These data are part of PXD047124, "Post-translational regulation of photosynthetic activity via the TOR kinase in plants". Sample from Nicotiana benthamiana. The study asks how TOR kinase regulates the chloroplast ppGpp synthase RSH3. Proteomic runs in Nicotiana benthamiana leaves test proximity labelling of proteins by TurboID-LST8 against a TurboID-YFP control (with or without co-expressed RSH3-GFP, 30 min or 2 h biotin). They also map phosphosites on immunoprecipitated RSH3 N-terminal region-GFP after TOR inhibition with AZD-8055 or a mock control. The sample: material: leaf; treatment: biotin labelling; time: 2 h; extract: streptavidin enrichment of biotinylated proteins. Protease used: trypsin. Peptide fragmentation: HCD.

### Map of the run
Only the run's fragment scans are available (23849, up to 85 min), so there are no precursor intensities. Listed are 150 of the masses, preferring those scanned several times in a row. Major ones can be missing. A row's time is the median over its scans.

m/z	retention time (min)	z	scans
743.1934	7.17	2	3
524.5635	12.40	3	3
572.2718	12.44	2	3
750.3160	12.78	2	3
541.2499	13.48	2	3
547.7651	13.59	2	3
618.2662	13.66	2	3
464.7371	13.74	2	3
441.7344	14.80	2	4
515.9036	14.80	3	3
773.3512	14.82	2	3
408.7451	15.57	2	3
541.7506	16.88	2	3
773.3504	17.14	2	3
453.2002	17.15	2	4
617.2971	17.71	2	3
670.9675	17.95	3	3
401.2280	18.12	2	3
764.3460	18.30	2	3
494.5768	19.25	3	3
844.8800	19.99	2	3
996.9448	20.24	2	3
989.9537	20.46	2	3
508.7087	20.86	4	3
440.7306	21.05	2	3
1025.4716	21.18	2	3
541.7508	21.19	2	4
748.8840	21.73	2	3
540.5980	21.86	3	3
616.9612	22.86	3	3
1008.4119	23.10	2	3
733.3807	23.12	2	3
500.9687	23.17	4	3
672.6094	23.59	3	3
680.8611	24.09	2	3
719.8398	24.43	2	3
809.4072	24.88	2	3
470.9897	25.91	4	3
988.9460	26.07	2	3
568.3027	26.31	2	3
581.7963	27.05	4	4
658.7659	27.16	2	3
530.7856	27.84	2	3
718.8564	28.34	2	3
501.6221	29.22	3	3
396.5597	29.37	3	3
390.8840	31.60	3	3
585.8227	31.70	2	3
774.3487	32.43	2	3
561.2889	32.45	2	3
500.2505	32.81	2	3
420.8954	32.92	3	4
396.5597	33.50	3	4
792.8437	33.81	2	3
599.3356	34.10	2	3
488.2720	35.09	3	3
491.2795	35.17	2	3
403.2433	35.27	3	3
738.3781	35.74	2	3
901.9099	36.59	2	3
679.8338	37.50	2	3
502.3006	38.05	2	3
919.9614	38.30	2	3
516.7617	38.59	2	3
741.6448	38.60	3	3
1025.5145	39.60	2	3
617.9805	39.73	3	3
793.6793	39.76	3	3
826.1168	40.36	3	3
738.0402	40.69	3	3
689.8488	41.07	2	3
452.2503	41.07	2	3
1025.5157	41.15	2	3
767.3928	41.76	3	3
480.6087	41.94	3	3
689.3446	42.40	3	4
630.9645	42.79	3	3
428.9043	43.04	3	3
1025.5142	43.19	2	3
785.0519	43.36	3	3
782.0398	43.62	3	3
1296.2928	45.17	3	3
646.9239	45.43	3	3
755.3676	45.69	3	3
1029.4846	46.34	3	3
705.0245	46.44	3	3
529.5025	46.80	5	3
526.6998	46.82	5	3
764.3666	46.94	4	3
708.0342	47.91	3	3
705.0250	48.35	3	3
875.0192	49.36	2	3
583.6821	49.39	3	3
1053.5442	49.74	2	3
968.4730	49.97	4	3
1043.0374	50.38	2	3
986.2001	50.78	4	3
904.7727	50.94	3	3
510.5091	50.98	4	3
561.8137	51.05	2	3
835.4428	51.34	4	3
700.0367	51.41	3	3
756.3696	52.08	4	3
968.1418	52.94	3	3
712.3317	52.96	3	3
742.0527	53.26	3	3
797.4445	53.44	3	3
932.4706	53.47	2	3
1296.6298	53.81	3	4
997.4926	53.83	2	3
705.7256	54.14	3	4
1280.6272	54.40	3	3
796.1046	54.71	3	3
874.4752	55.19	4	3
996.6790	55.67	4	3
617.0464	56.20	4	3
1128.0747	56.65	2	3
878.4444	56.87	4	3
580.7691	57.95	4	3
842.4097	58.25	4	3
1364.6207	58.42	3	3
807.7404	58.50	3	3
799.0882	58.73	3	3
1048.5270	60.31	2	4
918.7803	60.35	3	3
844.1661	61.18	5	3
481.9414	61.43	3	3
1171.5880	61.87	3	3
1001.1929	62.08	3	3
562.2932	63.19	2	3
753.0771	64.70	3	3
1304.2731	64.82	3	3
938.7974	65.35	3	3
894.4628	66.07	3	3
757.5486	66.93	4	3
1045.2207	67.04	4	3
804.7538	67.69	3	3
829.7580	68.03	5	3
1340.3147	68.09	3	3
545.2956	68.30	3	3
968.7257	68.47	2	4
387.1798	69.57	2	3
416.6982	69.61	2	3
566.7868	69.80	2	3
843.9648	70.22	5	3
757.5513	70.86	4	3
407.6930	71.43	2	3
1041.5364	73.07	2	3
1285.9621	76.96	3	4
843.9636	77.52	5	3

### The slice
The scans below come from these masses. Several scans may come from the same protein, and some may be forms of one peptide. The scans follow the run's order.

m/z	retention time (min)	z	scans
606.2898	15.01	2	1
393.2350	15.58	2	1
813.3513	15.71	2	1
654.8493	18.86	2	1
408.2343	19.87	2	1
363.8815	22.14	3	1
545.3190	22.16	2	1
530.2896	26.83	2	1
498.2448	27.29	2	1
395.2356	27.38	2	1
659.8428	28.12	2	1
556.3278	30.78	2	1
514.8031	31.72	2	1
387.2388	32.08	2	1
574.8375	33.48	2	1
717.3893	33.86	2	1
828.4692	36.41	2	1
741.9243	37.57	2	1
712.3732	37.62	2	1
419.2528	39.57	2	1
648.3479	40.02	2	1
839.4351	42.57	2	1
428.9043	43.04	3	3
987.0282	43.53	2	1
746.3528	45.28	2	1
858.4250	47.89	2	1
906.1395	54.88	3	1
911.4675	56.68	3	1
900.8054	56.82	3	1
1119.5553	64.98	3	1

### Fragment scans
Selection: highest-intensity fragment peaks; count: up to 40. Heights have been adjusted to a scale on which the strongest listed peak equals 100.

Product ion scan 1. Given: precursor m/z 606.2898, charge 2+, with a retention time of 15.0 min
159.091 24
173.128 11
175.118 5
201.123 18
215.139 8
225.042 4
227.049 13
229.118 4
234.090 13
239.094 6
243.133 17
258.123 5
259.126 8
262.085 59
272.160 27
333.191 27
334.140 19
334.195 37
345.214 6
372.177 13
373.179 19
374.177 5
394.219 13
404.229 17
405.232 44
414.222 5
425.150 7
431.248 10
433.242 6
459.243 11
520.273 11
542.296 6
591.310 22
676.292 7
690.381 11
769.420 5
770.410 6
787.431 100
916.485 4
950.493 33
Leading candidate: TC[+57.0215]YPVASTNAK (firm)
Assignments:
433.24 y4
520.27 y5
591.31 y6
690.38 y7
787.43 y8
394.22 y8^2+
950.49 y9
262.09 b2
425.15 b3
201.12 y2-17
769.42 y8-18
770.41 y8-17
234.09 a2

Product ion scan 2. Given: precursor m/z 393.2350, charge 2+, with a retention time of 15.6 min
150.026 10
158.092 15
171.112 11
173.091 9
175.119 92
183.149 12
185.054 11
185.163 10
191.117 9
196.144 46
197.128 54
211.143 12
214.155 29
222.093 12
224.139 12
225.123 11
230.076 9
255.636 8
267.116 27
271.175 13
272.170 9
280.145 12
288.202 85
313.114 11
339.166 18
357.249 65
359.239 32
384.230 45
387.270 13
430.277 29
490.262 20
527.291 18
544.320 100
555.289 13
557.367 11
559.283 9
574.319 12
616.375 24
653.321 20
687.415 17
Leading candidate: QINAALR (firm)
Assignments:
175.12 y1
288.20 y2
359.24 y3
430.28 y4
544.32 y5
158.09 y1-17
271.18 y2-17
527.29 y5-17
224.14 b2-18
225.12 b2-17
339.17 b3-17
214.16 a2
384.23 precursor-18^2+

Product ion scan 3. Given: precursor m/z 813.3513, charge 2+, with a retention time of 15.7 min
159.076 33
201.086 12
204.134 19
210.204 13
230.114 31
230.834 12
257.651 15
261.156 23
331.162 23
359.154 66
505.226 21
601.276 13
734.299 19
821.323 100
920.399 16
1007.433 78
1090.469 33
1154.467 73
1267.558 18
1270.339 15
Leading candidate: TGAEIM[+15.9949]SVSNDDENK (firm)
Assignments:
261.16 y2
505.23 y4
734.30 y6
821.32 y7
920.40 y8
1007.43 y9
1154.47 y10
1267.56 y11
159.08 b2
230.11 b3
359.15 b4
1090.47 y10-64
601.28 b6-18
331.16 a4
201.09 AE internal

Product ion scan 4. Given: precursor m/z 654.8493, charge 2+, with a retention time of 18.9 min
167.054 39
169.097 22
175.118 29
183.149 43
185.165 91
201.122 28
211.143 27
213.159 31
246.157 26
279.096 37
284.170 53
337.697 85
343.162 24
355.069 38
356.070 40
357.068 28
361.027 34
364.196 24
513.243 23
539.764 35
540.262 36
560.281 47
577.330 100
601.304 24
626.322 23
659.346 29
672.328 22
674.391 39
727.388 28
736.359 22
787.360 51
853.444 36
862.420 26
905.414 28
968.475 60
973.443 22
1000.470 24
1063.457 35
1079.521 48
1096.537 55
Leading candidate: VLQDVQLNDHK (firm)
Assignments:
284.17 y2
513.24 y4
626.32 y5
853.44 y7
968.48 y8
1096.54 y9
213.16 b2
736.36 y6-18
1079.52 y9-17
539.76 y9-18^2+
540.26 y9-17^2+
185.17 a2
343.16 QDV internal

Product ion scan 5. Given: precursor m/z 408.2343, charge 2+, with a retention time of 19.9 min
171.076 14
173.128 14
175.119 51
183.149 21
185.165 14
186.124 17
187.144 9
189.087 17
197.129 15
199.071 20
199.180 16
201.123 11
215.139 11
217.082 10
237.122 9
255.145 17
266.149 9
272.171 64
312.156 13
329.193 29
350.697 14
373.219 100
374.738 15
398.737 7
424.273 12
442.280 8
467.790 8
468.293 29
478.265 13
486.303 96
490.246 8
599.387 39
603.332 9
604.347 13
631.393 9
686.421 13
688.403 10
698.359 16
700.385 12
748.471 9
Leading candidate: ESLLTPR (firm)
Assignments:
175.12 y1
272.17 y2
373.22 y3
486.30 y4
599.39 y5
686.42 y6
217.08 b2
255.15 y2-17
468.29 y4-18
199.07 b2-18
312.16 b3-18
189.09 a2
173.13 SL-28 internal
187.14 LT-28 internal
197.13 LT-18 internal
201.12 SL internal
215.14 LT internal

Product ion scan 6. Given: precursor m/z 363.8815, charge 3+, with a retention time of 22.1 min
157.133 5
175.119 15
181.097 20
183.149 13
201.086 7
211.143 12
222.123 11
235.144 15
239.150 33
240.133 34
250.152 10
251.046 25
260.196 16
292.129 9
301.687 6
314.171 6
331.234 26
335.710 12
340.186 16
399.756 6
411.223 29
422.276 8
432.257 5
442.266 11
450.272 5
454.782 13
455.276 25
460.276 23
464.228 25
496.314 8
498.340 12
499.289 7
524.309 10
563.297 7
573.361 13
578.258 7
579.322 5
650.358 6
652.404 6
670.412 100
Leading candidate: YQKPLEALK (firm)
Assignments:
260.20 y2
331.23 y3
460.28 y4
573.36 y5
670.41 y6
335.71 y6^2+
399.76 y7^2+
292.13 b2
442.27 y4-18
652.40 y6-18
454.78 y8-18^2+
455.28 y8-17^2+
183.15 PL-28 internal
201.09 EA internal
211.14 PL internal
314.17 LEA internal
340.19 PLE internal
411.22 PLEA internal
524.31 PLEAL internal

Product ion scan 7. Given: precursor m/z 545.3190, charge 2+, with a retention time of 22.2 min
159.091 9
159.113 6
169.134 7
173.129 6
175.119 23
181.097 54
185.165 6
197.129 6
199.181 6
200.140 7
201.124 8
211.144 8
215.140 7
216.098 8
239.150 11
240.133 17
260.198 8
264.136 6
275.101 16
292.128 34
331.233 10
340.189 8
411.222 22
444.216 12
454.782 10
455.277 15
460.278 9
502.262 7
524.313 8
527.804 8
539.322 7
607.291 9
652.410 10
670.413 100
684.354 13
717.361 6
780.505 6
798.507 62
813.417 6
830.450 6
Same neutral mass as scan 6, at another charge and at about the same time. The peaks in common include that scan's b2, y2, y3, y4 and y6.
Leading candidate: YQKPLEALK (firm)
Assignments:
260.20 y2
331.23 y3
460.28 y4
670.41 y6
798.51 y7
292.13 b2
830.45 b7
652.41 y6-18
780.51 y7-18
454.78 y8-18^2+
455.28 y8-17^2+
275.10 b2-17
813.42 b7-17
264.14 a2
211.14 PL internal
340.19 PLE internal
411.22 PLEA internal

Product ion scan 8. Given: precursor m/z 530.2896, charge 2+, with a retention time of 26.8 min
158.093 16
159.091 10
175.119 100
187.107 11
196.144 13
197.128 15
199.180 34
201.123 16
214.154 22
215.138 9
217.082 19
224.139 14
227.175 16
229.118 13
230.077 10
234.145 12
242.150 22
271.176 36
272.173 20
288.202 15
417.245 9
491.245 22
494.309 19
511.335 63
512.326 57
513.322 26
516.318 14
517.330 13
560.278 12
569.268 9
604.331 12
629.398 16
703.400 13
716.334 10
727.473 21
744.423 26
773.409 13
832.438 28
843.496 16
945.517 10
Leading candidate: TDVDIVIER (firm)
Assignments:
175.12 y1
417.25 y3
516.32 y4
629.40 y5
744.42 y6
843.50 y7
217.08 b2
158.09 y1-17

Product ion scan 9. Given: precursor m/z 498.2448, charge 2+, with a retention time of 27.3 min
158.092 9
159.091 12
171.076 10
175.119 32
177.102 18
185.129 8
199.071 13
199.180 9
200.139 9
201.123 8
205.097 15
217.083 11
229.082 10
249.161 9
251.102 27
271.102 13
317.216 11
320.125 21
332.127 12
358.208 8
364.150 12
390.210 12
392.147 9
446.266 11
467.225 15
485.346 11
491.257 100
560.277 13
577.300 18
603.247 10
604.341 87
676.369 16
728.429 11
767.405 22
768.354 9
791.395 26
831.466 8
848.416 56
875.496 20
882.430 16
Leading candidate: FGDVMEAVK (firm)
Assignments:
317.22 y3
577.30 y5
676.37 y6
791.40 y7
848.42 y8
205.10 b2
320.13 b3
560.28 y5-17
177.10 a2
332.13 MEA internal

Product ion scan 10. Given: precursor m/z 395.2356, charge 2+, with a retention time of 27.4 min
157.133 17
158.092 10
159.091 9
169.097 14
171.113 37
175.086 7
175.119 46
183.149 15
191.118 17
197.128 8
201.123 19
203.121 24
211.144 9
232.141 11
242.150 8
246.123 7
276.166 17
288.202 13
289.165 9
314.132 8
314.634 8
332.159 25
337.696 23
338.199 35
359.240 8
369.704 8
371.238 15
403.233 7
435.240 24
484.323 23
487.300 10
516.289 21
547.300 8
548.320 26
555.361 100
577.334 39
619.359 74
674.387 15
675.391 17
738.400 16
Leading candidate: GLALM[+15.9949]LR (firm)
Assignments:
175.12 y1
288.20 y2
435.24 y3
548.32 y4
619.36 y5
171.11 b2
242.15 b3
158.09 y1-17
371.24 y3-64
484.32 y4-64
555.36 y5-64

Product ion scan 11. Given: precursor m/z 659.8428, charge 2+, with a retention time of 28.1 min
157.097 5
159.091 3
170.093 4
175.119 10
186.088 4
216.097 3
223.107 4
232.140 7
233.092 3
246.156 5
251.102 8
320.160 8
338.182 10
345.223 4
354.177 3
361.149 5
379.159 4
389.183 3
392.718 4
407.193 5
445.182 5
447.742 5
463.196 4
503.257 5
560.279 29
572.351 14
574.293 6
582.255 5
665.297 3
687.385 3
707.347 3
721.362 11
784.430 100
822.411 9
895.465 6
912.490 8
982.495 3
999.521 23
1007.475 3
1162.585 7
Leading candidate: GVYSQPDNLLGR (firm)
Assignments:
175.12 y1
232.14 y2
345.22 y3
572.35 y5
687.39 y6
784.43 y7
392.72 y7^2+
912.49 y8
999.52 y9
1162.59 y10
157.10 b2
320.16 b3
407.19 b4
895.47 y8-17
447.74 y8-18^2+
982.50 y9-17
389.18 b4-18
216.10 SQ internal
223.11 YS-28 internal
233.09 YS-18 internal
251.10 YS internal
361.15 YSQ-18 internal
379.16 YSQ internal

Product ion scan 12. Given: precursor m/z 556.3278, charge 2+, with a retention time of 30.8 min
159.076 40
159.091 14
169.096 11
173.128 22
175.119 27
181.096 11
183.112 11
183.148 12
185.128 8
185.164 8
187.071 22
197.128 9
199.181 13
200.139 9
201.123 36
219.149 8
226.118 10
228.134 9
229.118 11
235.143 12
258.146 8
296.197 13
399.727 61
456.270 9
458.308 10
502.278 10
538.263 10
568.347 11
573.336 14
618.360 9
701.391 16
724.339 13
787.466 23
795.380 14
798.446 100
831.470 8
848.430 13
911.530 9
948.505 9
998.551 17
Leading candidate: ISLPQDAVLR (firm)
Assignments:
175.12 y1
458.31 y4
573.34 y5
701.39 y6
798.45 y7
399.73 y7^2+
911.53 y8
456.27 y8^2+
201.12 b2
183.11 b2-18
296.20 b3-18
173.13 a2
159.08 DA-28 internal
187.07 DA internal
226.12 PQ internal

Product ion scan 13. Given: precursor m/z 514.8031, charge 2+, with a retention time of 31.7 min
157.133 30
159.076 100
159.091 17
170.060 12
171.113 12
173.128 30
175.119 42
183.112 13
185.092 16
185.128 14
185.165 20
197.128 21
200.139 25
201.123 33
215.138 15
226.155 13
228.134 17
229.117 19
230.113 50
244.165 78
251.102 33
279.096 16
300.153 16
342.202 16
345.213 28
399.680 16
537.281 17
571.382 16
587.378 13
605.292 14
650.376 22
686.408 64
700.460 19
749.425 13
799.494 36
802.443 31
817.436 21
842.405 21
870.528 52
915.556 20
Leading candidate: SAALDLLTPK (firm)
Assignments:
244.17 y2
345.21 y3
571.38 y5
686.41 y6
799.49 y7
870.53 y8
159.08 b2
230.11 b3
226.16 y2-18
157.13 AL-28 internal
185.13 AL internal
197.13 LT-18 internal
201.12 LD-28 internal
215.14 LT internal
229.12 LD internal
300.15 ALD internal
342.20 LDL internal

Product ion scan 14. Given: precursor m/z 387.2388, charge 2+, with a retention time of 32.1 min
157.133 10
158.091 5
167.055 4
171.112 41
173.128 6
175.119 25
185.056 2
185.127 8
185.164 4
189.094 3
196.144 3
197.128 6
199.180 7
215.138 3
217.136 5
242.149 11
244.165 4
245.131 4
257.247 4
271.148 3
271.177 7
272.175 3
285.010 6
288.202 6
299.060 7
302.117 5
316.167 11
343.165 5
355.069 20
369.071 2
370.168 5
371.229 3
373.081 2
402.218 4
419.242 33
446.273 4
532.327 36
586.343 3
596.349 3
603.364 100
Relative to scan 10, the neutral mass is about 15.99 Da lighter. The peaks in common include that scan's b2, b3, y1 and y2. Moved by the same mass: scan 10's y3 to 419.24, y4 to 532.33, y5 to 603.36.
Leading candidate: GLALMLR (firm)
Assignments:
175.12 y1
288.20 y2
419.24 y3
532.33 y4
603.36 y5
171.11 b2
242.15 b3
158.09 y1-17
271.18 y2-17
402.22 y3-17
157.13 LA-28 internal
185.13 LA internal
217.14 LM-28 internal
245.13 LM internal
316.17 ALM internal

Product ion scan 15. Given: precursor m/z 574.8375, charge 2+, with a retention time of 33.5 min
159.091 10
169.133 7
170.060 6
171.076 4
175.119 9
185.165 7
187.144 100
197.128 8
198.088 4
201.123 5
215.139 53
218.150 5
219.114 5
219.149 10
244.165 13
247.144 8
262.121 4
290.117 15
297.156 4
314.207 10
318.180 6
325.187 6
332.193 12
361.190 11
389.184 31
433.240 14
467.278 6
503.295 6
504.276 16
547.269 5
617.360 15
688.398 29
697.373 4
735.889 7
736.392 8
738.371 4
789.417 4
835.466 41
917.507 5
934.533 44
Leading candidate: TIVFALATGQK (firm)
Assignments:
332.19 y3
433.24 y4
504.28 y5
617.36 y6
688.40 y7
835.47 y8
934.53 y9
215.14 b2
314.21 b3
917.51 y9-17
197.13 b2-18
187.14 a2
219.11 FA internal
219.15 VF-28 internal
247.14 VF internal
318.18 VFA internal

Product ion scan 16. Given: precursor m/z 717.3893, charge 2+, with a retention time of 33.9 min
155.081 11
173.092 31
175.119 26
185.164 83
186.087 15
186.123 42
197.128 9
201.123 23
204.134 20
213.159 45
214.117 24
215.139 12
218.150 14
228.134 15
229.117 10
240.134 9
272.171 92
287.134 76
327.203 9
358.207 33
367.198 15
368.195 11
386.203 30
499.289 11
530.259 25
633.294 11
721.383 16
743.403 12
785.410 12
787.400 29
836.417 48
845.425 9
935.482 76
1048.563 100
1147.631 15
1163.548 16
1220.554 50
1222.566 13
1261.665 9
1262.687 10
Leading candidate: TANVLVDENFIAK (good)
Assignments:
218.15 y2
721.38 y6
836.42 y7
935.48 y8
1048.56 y9
1147.63 y10
1261.67 y11
173.09 b2
287.13 b3
386.20 b4
499.29 b5
201.12 y2-17
155.08 b2-18
368.20 b4-18
358.21 a4
185.16 VL-28 internal
186.09 AN internal
186.12 NV-28 internal
213.16 VL internal
214.12 NV internal
327.20 NVL internal

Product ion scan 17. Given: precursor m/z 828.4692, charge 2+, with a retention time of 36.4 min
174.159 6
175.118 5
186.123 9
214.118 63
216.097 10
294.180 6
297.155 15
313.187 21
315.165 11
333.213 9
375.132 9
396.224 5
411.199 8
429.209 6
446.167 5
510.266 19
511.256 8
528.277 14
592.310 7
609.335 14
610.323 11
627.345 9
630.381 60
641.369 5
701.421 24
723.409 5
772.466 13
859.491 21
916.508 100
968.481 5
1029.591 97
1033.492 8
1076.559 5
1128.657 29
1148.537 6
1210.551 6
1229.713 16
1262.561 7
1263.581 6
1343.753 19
Leading candidate: VNVNTVLGSAAPSLSVK (firm)
Assignments:
333.21 y3
630.38 y6
701.42 y7
859.49 y9
916.51 y10
1029.59 y11
1128.66 y12
1229.71 y13
1343.75 y14
214.12 b2
313.19 b3
528.28 b5
627.35 b6
510.27 b5-18
511.26 b5-17
609.34 b6-18
610.32 b6-17
723.41 b7-17
186.12 a2
216.10 NT internal
297.16 VNT-18 internal
315.17 VNT internal
429.21 NVNT internal

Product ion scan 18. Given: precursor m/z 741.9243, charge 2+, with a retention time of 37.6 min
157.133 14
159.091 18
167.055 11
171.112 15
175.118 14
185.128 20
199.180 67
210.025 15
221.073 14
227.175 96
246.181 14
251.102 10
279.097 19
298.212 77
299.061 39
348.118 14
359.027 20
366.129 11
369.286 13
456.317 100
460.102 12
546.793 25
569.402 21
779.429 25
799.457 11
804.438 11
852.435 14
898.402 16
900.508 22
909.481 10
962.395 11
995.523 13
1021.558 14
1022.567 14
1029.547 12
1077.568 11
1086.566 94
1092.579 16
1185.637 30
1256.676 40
Leading candidate: ILAVGETDDIPLVK (tentative) or LLAVGETDDIPLVK (tentative)
I/L variants: identical fragment masses.
Assignments for the leading candidate:
246.18 y2
456.32 y4
569.40 y5
799.46 y7
900.51 y8
1029.55 y9
1086.57 y10
1185.64 y11
1256.68 y12
227.18 b2
298.21 b3
199.18 a2
157.13 LA-28 internal
171.11 AV internal
185.13 LA internal

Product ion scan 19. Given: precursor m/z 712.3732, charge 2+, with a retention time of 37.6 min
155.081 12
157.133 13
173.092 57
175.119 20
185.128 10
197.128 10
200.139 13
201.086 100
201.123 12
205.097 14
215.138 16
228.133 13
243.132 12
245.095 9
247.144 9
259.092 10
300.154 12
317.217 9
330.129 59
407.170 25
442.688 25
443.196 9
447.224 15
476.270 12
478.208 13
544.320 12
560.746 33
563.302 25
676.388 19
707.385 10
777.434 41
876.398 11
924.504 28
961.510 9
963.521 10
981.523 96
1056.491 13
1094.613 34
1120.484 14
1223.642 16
Leading candidate: AEELGFTLSSIEK (good)
Assignments:
476.27 y4
563.30 y5
676.39 y6
777.43 y7
924.50 y8
981.52 y9
1094.61 y10
1223.64 y11
201.09 b2
330.13 b3
963.52 y9-18
173.09 a2
197.13 TL-18 internal
201.12 LS internal
205.10 GF internal
215.14 TL internal
243.13 EL internal
259.09 EE internal
300.15 ELG internal
447.22 ELGF internal

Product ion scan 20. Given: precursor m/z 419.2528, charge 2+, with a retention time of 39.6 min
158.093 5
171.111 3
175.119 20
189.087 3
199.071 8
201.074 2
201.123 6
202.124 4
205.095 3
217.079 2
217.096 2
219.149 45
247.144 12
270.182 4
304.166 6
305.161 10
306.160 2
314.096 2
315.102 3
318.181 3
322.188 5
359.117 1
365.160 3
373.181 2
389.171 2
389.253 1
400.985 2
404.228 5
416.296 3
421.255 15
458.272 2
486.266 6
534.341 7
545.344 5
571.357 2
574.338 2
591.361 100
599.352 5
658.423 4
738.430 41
Leading candidate: VFGIVFR (firm)
Assignments:
175.12 y1
322.19 y2
421.26 y3
534.34 y4
591.36 y5
738.43 y6
247.14 b2
304.17 b3
158.09 y1-17
305.16 y2-17
404.23 y3-17
574.34 y5-17
219.15 a2
270.18 GIV internal
318.18 FGI internal

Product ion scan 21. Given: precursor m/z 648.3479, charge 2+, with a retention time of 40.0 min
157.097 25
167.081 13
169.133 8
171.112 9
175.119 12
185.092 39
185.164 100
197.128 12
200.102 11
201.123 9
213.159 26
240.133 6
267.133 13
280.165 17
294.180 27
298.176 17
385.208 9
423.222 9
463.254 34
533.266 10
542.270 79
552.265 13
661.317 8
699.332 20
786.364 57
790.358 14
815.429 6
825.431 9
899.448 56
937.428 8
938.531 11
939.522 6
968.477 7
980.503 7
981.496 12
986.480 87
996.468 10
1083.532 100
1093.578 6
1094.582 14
Leading candidate: VIPSLSFEEFK (firm)
Assignments:
294.18 y2
423.22 y3
552.27 y4
699.33 y5
786.36 y6
899.45 y7
986.48 y8
1083.53 y9
542.27 y9^2+
213.16 b2
968.48 y8-18
533.27 y9-18^2+
185.16 a2
157.10 PS-28 internal
167.08 PS-18 internal
185.09 PS internal
201.12 SL internal
280.17 IPS-18 internal
298.18 IPS internal
385.21 PSLS internal
661.32 PSLSFE internal

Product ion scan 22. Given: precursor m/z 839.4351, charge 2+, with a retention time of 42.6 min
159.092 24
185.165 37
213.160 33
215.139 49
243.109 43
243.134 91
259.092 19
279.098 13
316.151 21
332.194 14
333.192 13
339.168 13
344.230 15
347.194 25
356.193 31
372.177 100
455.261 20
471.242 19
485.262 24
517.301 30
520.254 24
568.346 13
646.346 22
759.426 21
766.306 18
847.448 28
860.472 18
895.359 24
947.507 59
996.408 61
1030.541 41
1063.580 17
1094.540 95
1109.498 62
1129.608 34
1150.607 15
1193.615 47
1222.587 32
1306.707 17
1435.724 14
Leading candidate: IEELVM[+15.9949]STLEGLAEK (firm)
Assignments:
347.19 y3
517.30 y5
646.35 y6
759.43 y7
860.47 y8
947.51 y9
1094.54 y10
1193.62 y11
1306.71 y12
1435.72 y13
243.13 b2
372.18 b3
485.26 b4
1030.54 y10-64
1129.61 y11-64
215.14 a2
185.17 LV-28 internal
213.16 LV internal
259.09 EE internal
471.24 EELV internal

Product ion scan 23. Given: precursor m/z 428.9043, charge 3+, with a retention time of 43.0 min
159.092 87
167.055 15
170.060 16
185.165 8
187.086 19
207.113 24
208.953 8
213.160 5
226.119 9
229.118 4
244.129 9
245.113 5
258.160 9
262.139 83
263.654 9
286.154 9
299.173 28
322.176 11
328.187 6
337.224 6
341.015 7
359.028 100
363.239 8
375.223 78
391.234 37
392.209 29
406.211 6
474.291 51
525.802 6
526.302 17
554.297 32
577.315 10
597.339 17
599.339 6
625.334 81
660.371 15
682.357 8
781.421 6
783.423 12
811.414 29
Leading candidate: unidentified

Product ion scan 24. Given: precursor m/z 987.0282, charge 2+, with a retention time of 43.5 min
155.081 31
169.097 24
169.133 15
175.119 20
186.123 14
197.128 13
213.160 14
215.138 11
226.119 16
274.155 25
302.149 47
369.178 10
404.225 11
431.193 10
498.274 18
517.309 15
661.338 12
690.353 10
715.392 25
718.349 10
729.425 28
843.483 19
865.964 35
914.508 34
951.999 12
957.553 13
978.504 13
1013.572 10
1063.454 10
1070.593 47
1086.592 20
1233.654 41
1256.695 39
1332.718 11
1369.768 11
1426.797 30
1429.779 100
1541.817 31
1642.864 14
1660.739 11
Leading candidate: EIPGFPVYGVANPTVSGIR (firm)
Assignments:
175.12 y1
729.43 y7
914.51 y9
1013.57 y10
1070.59 y11
1233.65 y12
1332.72 y13
1429.78 y14
715.39 y14^2+
865.96 y17^2+
215.14 a2
155.08 PG internal
169.13 PV-28 internal
197.13 PV internal
302.15 PGF internal
498.27 PGFPV internal
661.34 PGFPVY internal

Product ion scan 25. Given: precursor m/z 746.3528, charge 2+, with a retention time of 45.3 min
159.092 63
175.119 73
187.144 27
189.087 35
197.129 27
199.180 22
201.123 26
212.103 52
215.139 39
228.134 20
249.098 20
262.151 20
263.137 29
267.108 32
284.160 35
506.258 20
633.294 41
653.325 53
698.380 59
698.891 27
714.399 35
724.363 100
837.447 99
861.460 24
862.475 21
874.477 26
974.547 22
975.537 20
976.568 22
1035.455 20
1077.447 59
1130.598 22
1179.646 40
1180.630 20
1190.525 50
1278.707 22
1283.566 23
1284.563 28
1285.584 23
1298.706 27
Leading candidate: TSILDDFNFYEK (good)
Assignments:
1077.45 y8
1190.53 y9
189.09 b2
1285.58 y10-18
284.16 b3-18

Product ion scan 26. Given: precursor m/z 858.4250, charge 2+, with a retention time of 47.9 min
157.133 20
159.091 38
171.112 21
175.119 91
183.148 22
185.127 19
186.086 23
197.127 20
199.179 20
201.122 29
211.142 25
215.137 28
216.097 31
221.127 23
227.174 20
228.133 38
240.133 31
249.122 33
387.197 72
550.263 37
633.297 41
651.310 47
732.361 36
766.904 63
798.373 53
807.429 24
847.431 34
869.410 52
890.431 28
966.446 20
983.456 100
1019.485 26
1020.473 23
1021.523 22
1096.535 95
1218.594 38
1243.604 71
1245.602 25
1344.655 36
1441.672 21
Leading candidate: GSLNTFLNAFTYPDR (firm)
Assignments:
175.12 y1
387.20 y3
550.26 y4
651.31 y5
798.37 y6
869.41 y7
983.46 y8
1096.54 y9
1243.60 y10
1344.66 y11
847.43 b8
633.30 y5-18
966.45 y8-17
1441.67 y12-17
240.13 b3-18
186.09 NA internal
201.12 SL internal
216.10 NT internal
221.13 TF-28 internal
228.13 LN internal
249.12 TF internal

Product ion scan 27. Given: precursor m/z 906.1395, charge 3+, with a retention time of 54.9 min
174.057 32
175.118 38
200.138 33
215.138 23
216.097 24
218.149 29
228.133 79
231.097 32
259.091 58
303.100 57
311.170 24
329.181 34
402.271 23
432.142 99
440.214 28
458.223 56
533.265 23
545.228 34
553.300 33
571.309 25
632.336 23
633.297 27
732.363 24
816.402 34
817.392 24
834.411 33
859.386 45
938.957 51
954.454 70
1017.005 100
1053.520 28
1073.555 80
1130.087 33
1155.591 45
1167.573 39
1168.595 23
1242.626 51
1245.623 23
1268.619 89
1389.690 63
Leading candidate: LNTEILGVSVDSVFSHLAW[+15.9949]VQTER (fair)
Assignments:
175.12 y1
533.27 y4
632.34 y5
834.41 y6
1155.59 y9
1242.63 y10
1389.69 y11
938.96 y16^2+
1017.01 y18^2+
1073.56 y19^2+
1130.09 y20^2+
228.13 b2
329.18 b3
458.22 b4
571.31 b5
816.40 y6-18
817.39 y6-17
311.17 b3-18
440.21 b4-18
553.30 b5-18
200.14 a2
216.10 NT internal
231.10 TE internal

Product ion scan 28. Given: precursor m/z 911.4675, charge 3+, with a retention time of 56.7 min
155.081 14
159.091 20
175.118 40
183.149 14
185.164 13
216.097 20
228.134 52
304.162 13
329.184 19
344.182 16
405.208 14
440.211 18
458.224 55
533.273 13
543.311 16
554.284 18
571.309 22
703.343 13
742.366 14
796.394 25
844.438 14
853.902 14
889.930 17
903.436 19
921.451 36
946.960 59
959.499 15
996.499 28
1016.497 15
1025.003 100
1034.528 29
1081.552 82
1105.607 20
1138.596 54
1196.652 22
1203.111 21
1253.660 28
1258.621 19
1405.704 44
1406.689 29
Leading candidate: LNTEILGVSVDSVFSHLAW[+31.9898]VQTER (good)
Assignments:
175.12 y1
304.16 y2
405.21 y3
533.27 y4
921.45 y7
1034.53 y8
1258.62 y10
1405.70 y11
703.34 y11^2+
796.39 y13^2+
853.90 y14^2+
903.44 y15^2+
946.96 y16^2+
996.50 y17^2+
1025.00 y18^2+
1081.55 y19^2+
228.13 b2
329.18 b3
458.22 b4
571.31 b5
1016.50 y8-18
440.21 b4-18
554.28 b5-17
543.31 a5
216.10 NT internal
344.18 TEI internal
159.09 W immonium

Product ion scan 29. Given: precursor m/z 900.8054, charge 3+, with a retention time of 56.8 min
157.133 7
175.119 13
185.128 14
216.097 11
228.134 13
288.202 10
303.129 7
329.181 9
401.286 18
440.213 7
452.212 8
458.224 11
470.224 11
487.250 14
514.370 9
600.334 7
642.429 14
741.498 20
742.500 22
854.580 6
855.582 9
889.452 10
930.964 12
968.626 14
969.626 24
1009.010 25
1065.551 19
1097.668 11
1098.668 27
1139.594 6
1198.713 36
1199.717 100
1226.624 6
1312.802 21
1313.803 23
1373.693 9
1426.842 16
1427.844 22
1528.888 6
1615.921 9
Against scan 28, this peptide measures about 31.99 Da lighter. Recurring here: scan 28's b2, b3, b4 and y1. Shifted by that mass, divided by the ion's charge: that scan's y7 to 889.45, y10 to 1226.62, y11 to 1373.69, y16^2+ to 930.96, y18^2+ to 1009.01.
Leading candidate: LNTEILGVSVDSVFSHLAWVQTER (good)
Assignments:
175.12 y1
889.45 y7
1139.59 y9
1226.62 y10
1373.69 y11
930.96 y16^2+
1009.01 y18^2+
1065.55 y19^2+
228.13 b2
329.18 b3
458.22 b4
440.21 b4-18
Further peaks fit a co-eluting peptide: IASTNITENIVQILLR (2+), giving b2 185.13, y2 288.20, y3 401.29, b5 487.25, y4 514.37, b6 600.33, y5 642.43, y6 741.50, y7 854.58, y8 968.63, y9 1097.67, y10 1198.71

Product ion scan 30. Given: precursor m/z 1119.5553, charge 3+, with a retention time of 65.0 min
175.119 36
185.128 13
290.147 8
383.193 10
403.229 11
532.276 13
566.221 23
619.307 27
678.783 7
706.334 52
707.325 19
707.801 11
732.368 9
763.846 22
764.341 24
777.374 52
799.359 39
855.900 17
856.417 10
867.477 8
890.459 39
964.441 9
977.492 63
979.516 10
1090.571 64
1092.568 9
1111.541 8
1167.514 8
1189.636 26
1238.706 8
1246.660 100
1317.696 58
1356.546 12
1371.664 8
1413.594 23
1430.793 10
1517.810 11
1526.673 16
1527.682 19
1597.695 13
Leading candidate: YSSNNPESSTFAAGIALESLAGVISLASSEIDR (firm)
Assignments:
175.12 y1
290.15 y2
403.23 y3
532.28 y4
619.31 y5
706.33 y6
777.37 y7
890.46 y8
977.49 y9
1090.57 y10
1189.64 y11
1246.66 y12
1317.70 y13
1430.79 y14
1517.81 y15
566.22 b5
1356.55 b13
1413.59 b14
1526.67 b15
1597.70 b16
185.13 IA internal
1527.68 b15 M+1

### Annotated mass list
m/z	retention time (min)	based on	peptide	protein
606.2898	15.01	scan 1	TC[+57.0215]YPVASTNAK	Presequence protease 1, chloroplastic/mitochondrial-like (A0A1U7V1K6)
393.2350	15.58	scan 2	QINAALR	Protein FLUORESCENT IN BLUE LIGHT, chloroplastic-like isoform X1 (A0A1U7WLM6)
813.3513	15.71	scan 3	TGAEIM[+15.9949]SVSNDDENK	Presequence protease 1, chloroplastic/mitochondrial-like (A0A1U7V1K6)
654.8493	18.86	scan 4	VLQDVQLNDHK	Presequence protease 1, chloroplastic/mitochondrial-like (A0A1U7V1K6)
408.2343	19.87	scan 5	ESLLTPR	magnesium-protoporphyrin IX monomethyl ester (oxidative) cyclase (A0A1U7WJK0)
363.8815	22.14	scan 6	YQKPLEALK	Presequence protease 1, chloroplastic/mitochondrial-like (A0A1U7V1K6)
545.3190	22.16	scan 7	YQKPLEALK	Presequence protease 1, chloroplastic/mitochondrial-like (A0A1U7V1K6)
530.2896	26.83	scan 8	TDVDIVIER	Paladin (A0A1U7VBQ5)
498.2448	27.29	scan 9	FGDVMEAVK	Presequence protease 1, chloroplastic/mitochondrial-like (A0A1U7V1K6)
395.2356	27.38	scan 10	GLALM[+15.9949]LR	Presequence protease 1, chloroplastic/mitochondrial-like (A0A1U7V1K6)
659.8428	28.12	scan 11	GVYSQPDNLLGR	Presequence protease 1, chloroplastic/mitochondrial-like (A0A1U7V1K6)
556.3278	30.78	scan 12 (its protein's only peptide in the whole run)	ISLPQDAVLR	KH domain-containing protein At4g18375-like (A0A1U7Y474) (rests on one peptide)
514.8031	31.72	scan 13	SAALDLLTPK	Dolichyl-diphosphooligosaccharide--protein glycosyltransferase subunit 2 (A0A1U7XQS2)
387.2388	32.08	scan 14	GLALMLR	Presequence protease 1, chloroplastic/mitochondrial-like (A0A1U7V1K6)
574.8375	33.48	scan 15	TIVFALATGQK	LOW QUALITY PROTEIN: protein transport protein SEC31 homolog B-like (A0A1S3YC29)
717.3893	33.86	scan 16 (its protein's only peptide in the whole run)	TANVLVDENFIAK	non-specific serine/threonine protein kinase (A0A1U7V988) (rests on one peptide)
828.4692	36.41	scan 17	VNVNTVLGSAAPSLSVK	Dolichyl-diphosphooligosaccharide--protein glycosyltransferase subunit 2 (A0A1U7XQS2)
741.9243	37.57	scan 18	ILAVGETDDIPLVK (I or L uncertain)	magnesium-protoporphyrin IX monomethyl ester (oxidative) cyclase (A0A1U7WJK0)
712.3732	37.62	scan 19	AEELGFTLSSIEK	Uncharacterized protein LOC104247619 (A0A1U7YRZ1)
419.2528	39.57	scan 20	VFGIVFR	Presequence protease 1, chloroplastic/mitochondrial-like (A0A1U7V1K6)
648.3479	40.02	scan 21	VIPSLSFEEFK	Presequence protease 1, chloroplastic/mitochondrial-like (A0A1U7V1K6)
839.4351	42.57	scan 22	IEELVM[+15.9949]STLEGLAEK	Presequence protease 1, chloroplastic/mitochondrial-like (A0A1U7V1K6)
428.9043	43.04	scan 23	not assigned	-
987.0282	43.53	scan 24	EIPGFPVYGVANPTVSGIR	Paladin (A0A1U7VBQ5)
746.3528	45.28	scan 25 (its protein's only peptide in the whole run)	TSILDDFNFYEK	YTH domain-containing family protein (A0A1U7W385) (rests on one peptide)
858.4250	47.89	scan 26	GSLNTFLNAFTYPDR	Presequence protease 1, chloroplastic/mitochondrial-like (A0A1U7V1K6)
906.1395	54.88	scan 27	LNTEILGVSVDSVFSHLAW[+15.9949]VQTER (uncertain)	a variant or close relative of thioredoxin-dependent peroxiredoxin (R9W4N2), if the peptide is right
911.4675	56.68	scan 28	LNTEILGVSVDSVFSHLAW[+31.9898]VQTER	a variant or close relative of thioredoxin-dependent peroxiredoxin (R9W4N2)
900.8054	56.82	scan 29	LNTEILGVSVDSVFSHLAWVQTER	a variant or close relative of thioredoxin-dependent peroxiredoxin (R9W4N2)
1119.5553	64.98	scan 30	YSSNNPESSTFAAGIALESLAGVISLASSEIDR	Dolichyl-diphosphooligosaccharide--protein glycosyltransferase subunit 2 (A0A1U7XQS2)

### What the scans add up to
- Scans 1, 3, 4, 6, 7, 9, 10, 11, 14, 20, 21, 22 and 26: 11 peptides of Presequence protease 1, chloroplastic/mitochondrial-like (LOC104212641, A0A1U7V1K6, Nicotiana sylvestris). These scans cover residues 122-143, 179-204, 257-268, 290-300, 453-467, 496-502, 519-527, 742-752 and 1033-1041 of its 1072 residues.
- Scans 5 and 18: 2 peptides of magnesium-protoporphyrin IX monomethyl ester (oxidative) cyclase (LOC104227011, A0A1U7WJK0, Nicotiana sylvestris). These scans cover residues 58-64 and 351-364 of its 404 residues.
- Scans 8 and 24: 2 peptides of Paladin (LOC104212211, A0A1U7VBQ5, Nicotiana sylvestris). These scans cover residues 313-331 and 1005-1013 of its 1097 residues.
- Scans 13, 17 and 30: 3 peptides of Dolichyl-diphosphooligosaccharide--protein glycosyltransferase subunit 2 (LOC104236922, A0A1U7XQS2, Nicotiana sylvestris). These scans cover residues 31-40, 172-204 and 330-346 of its 689 residues.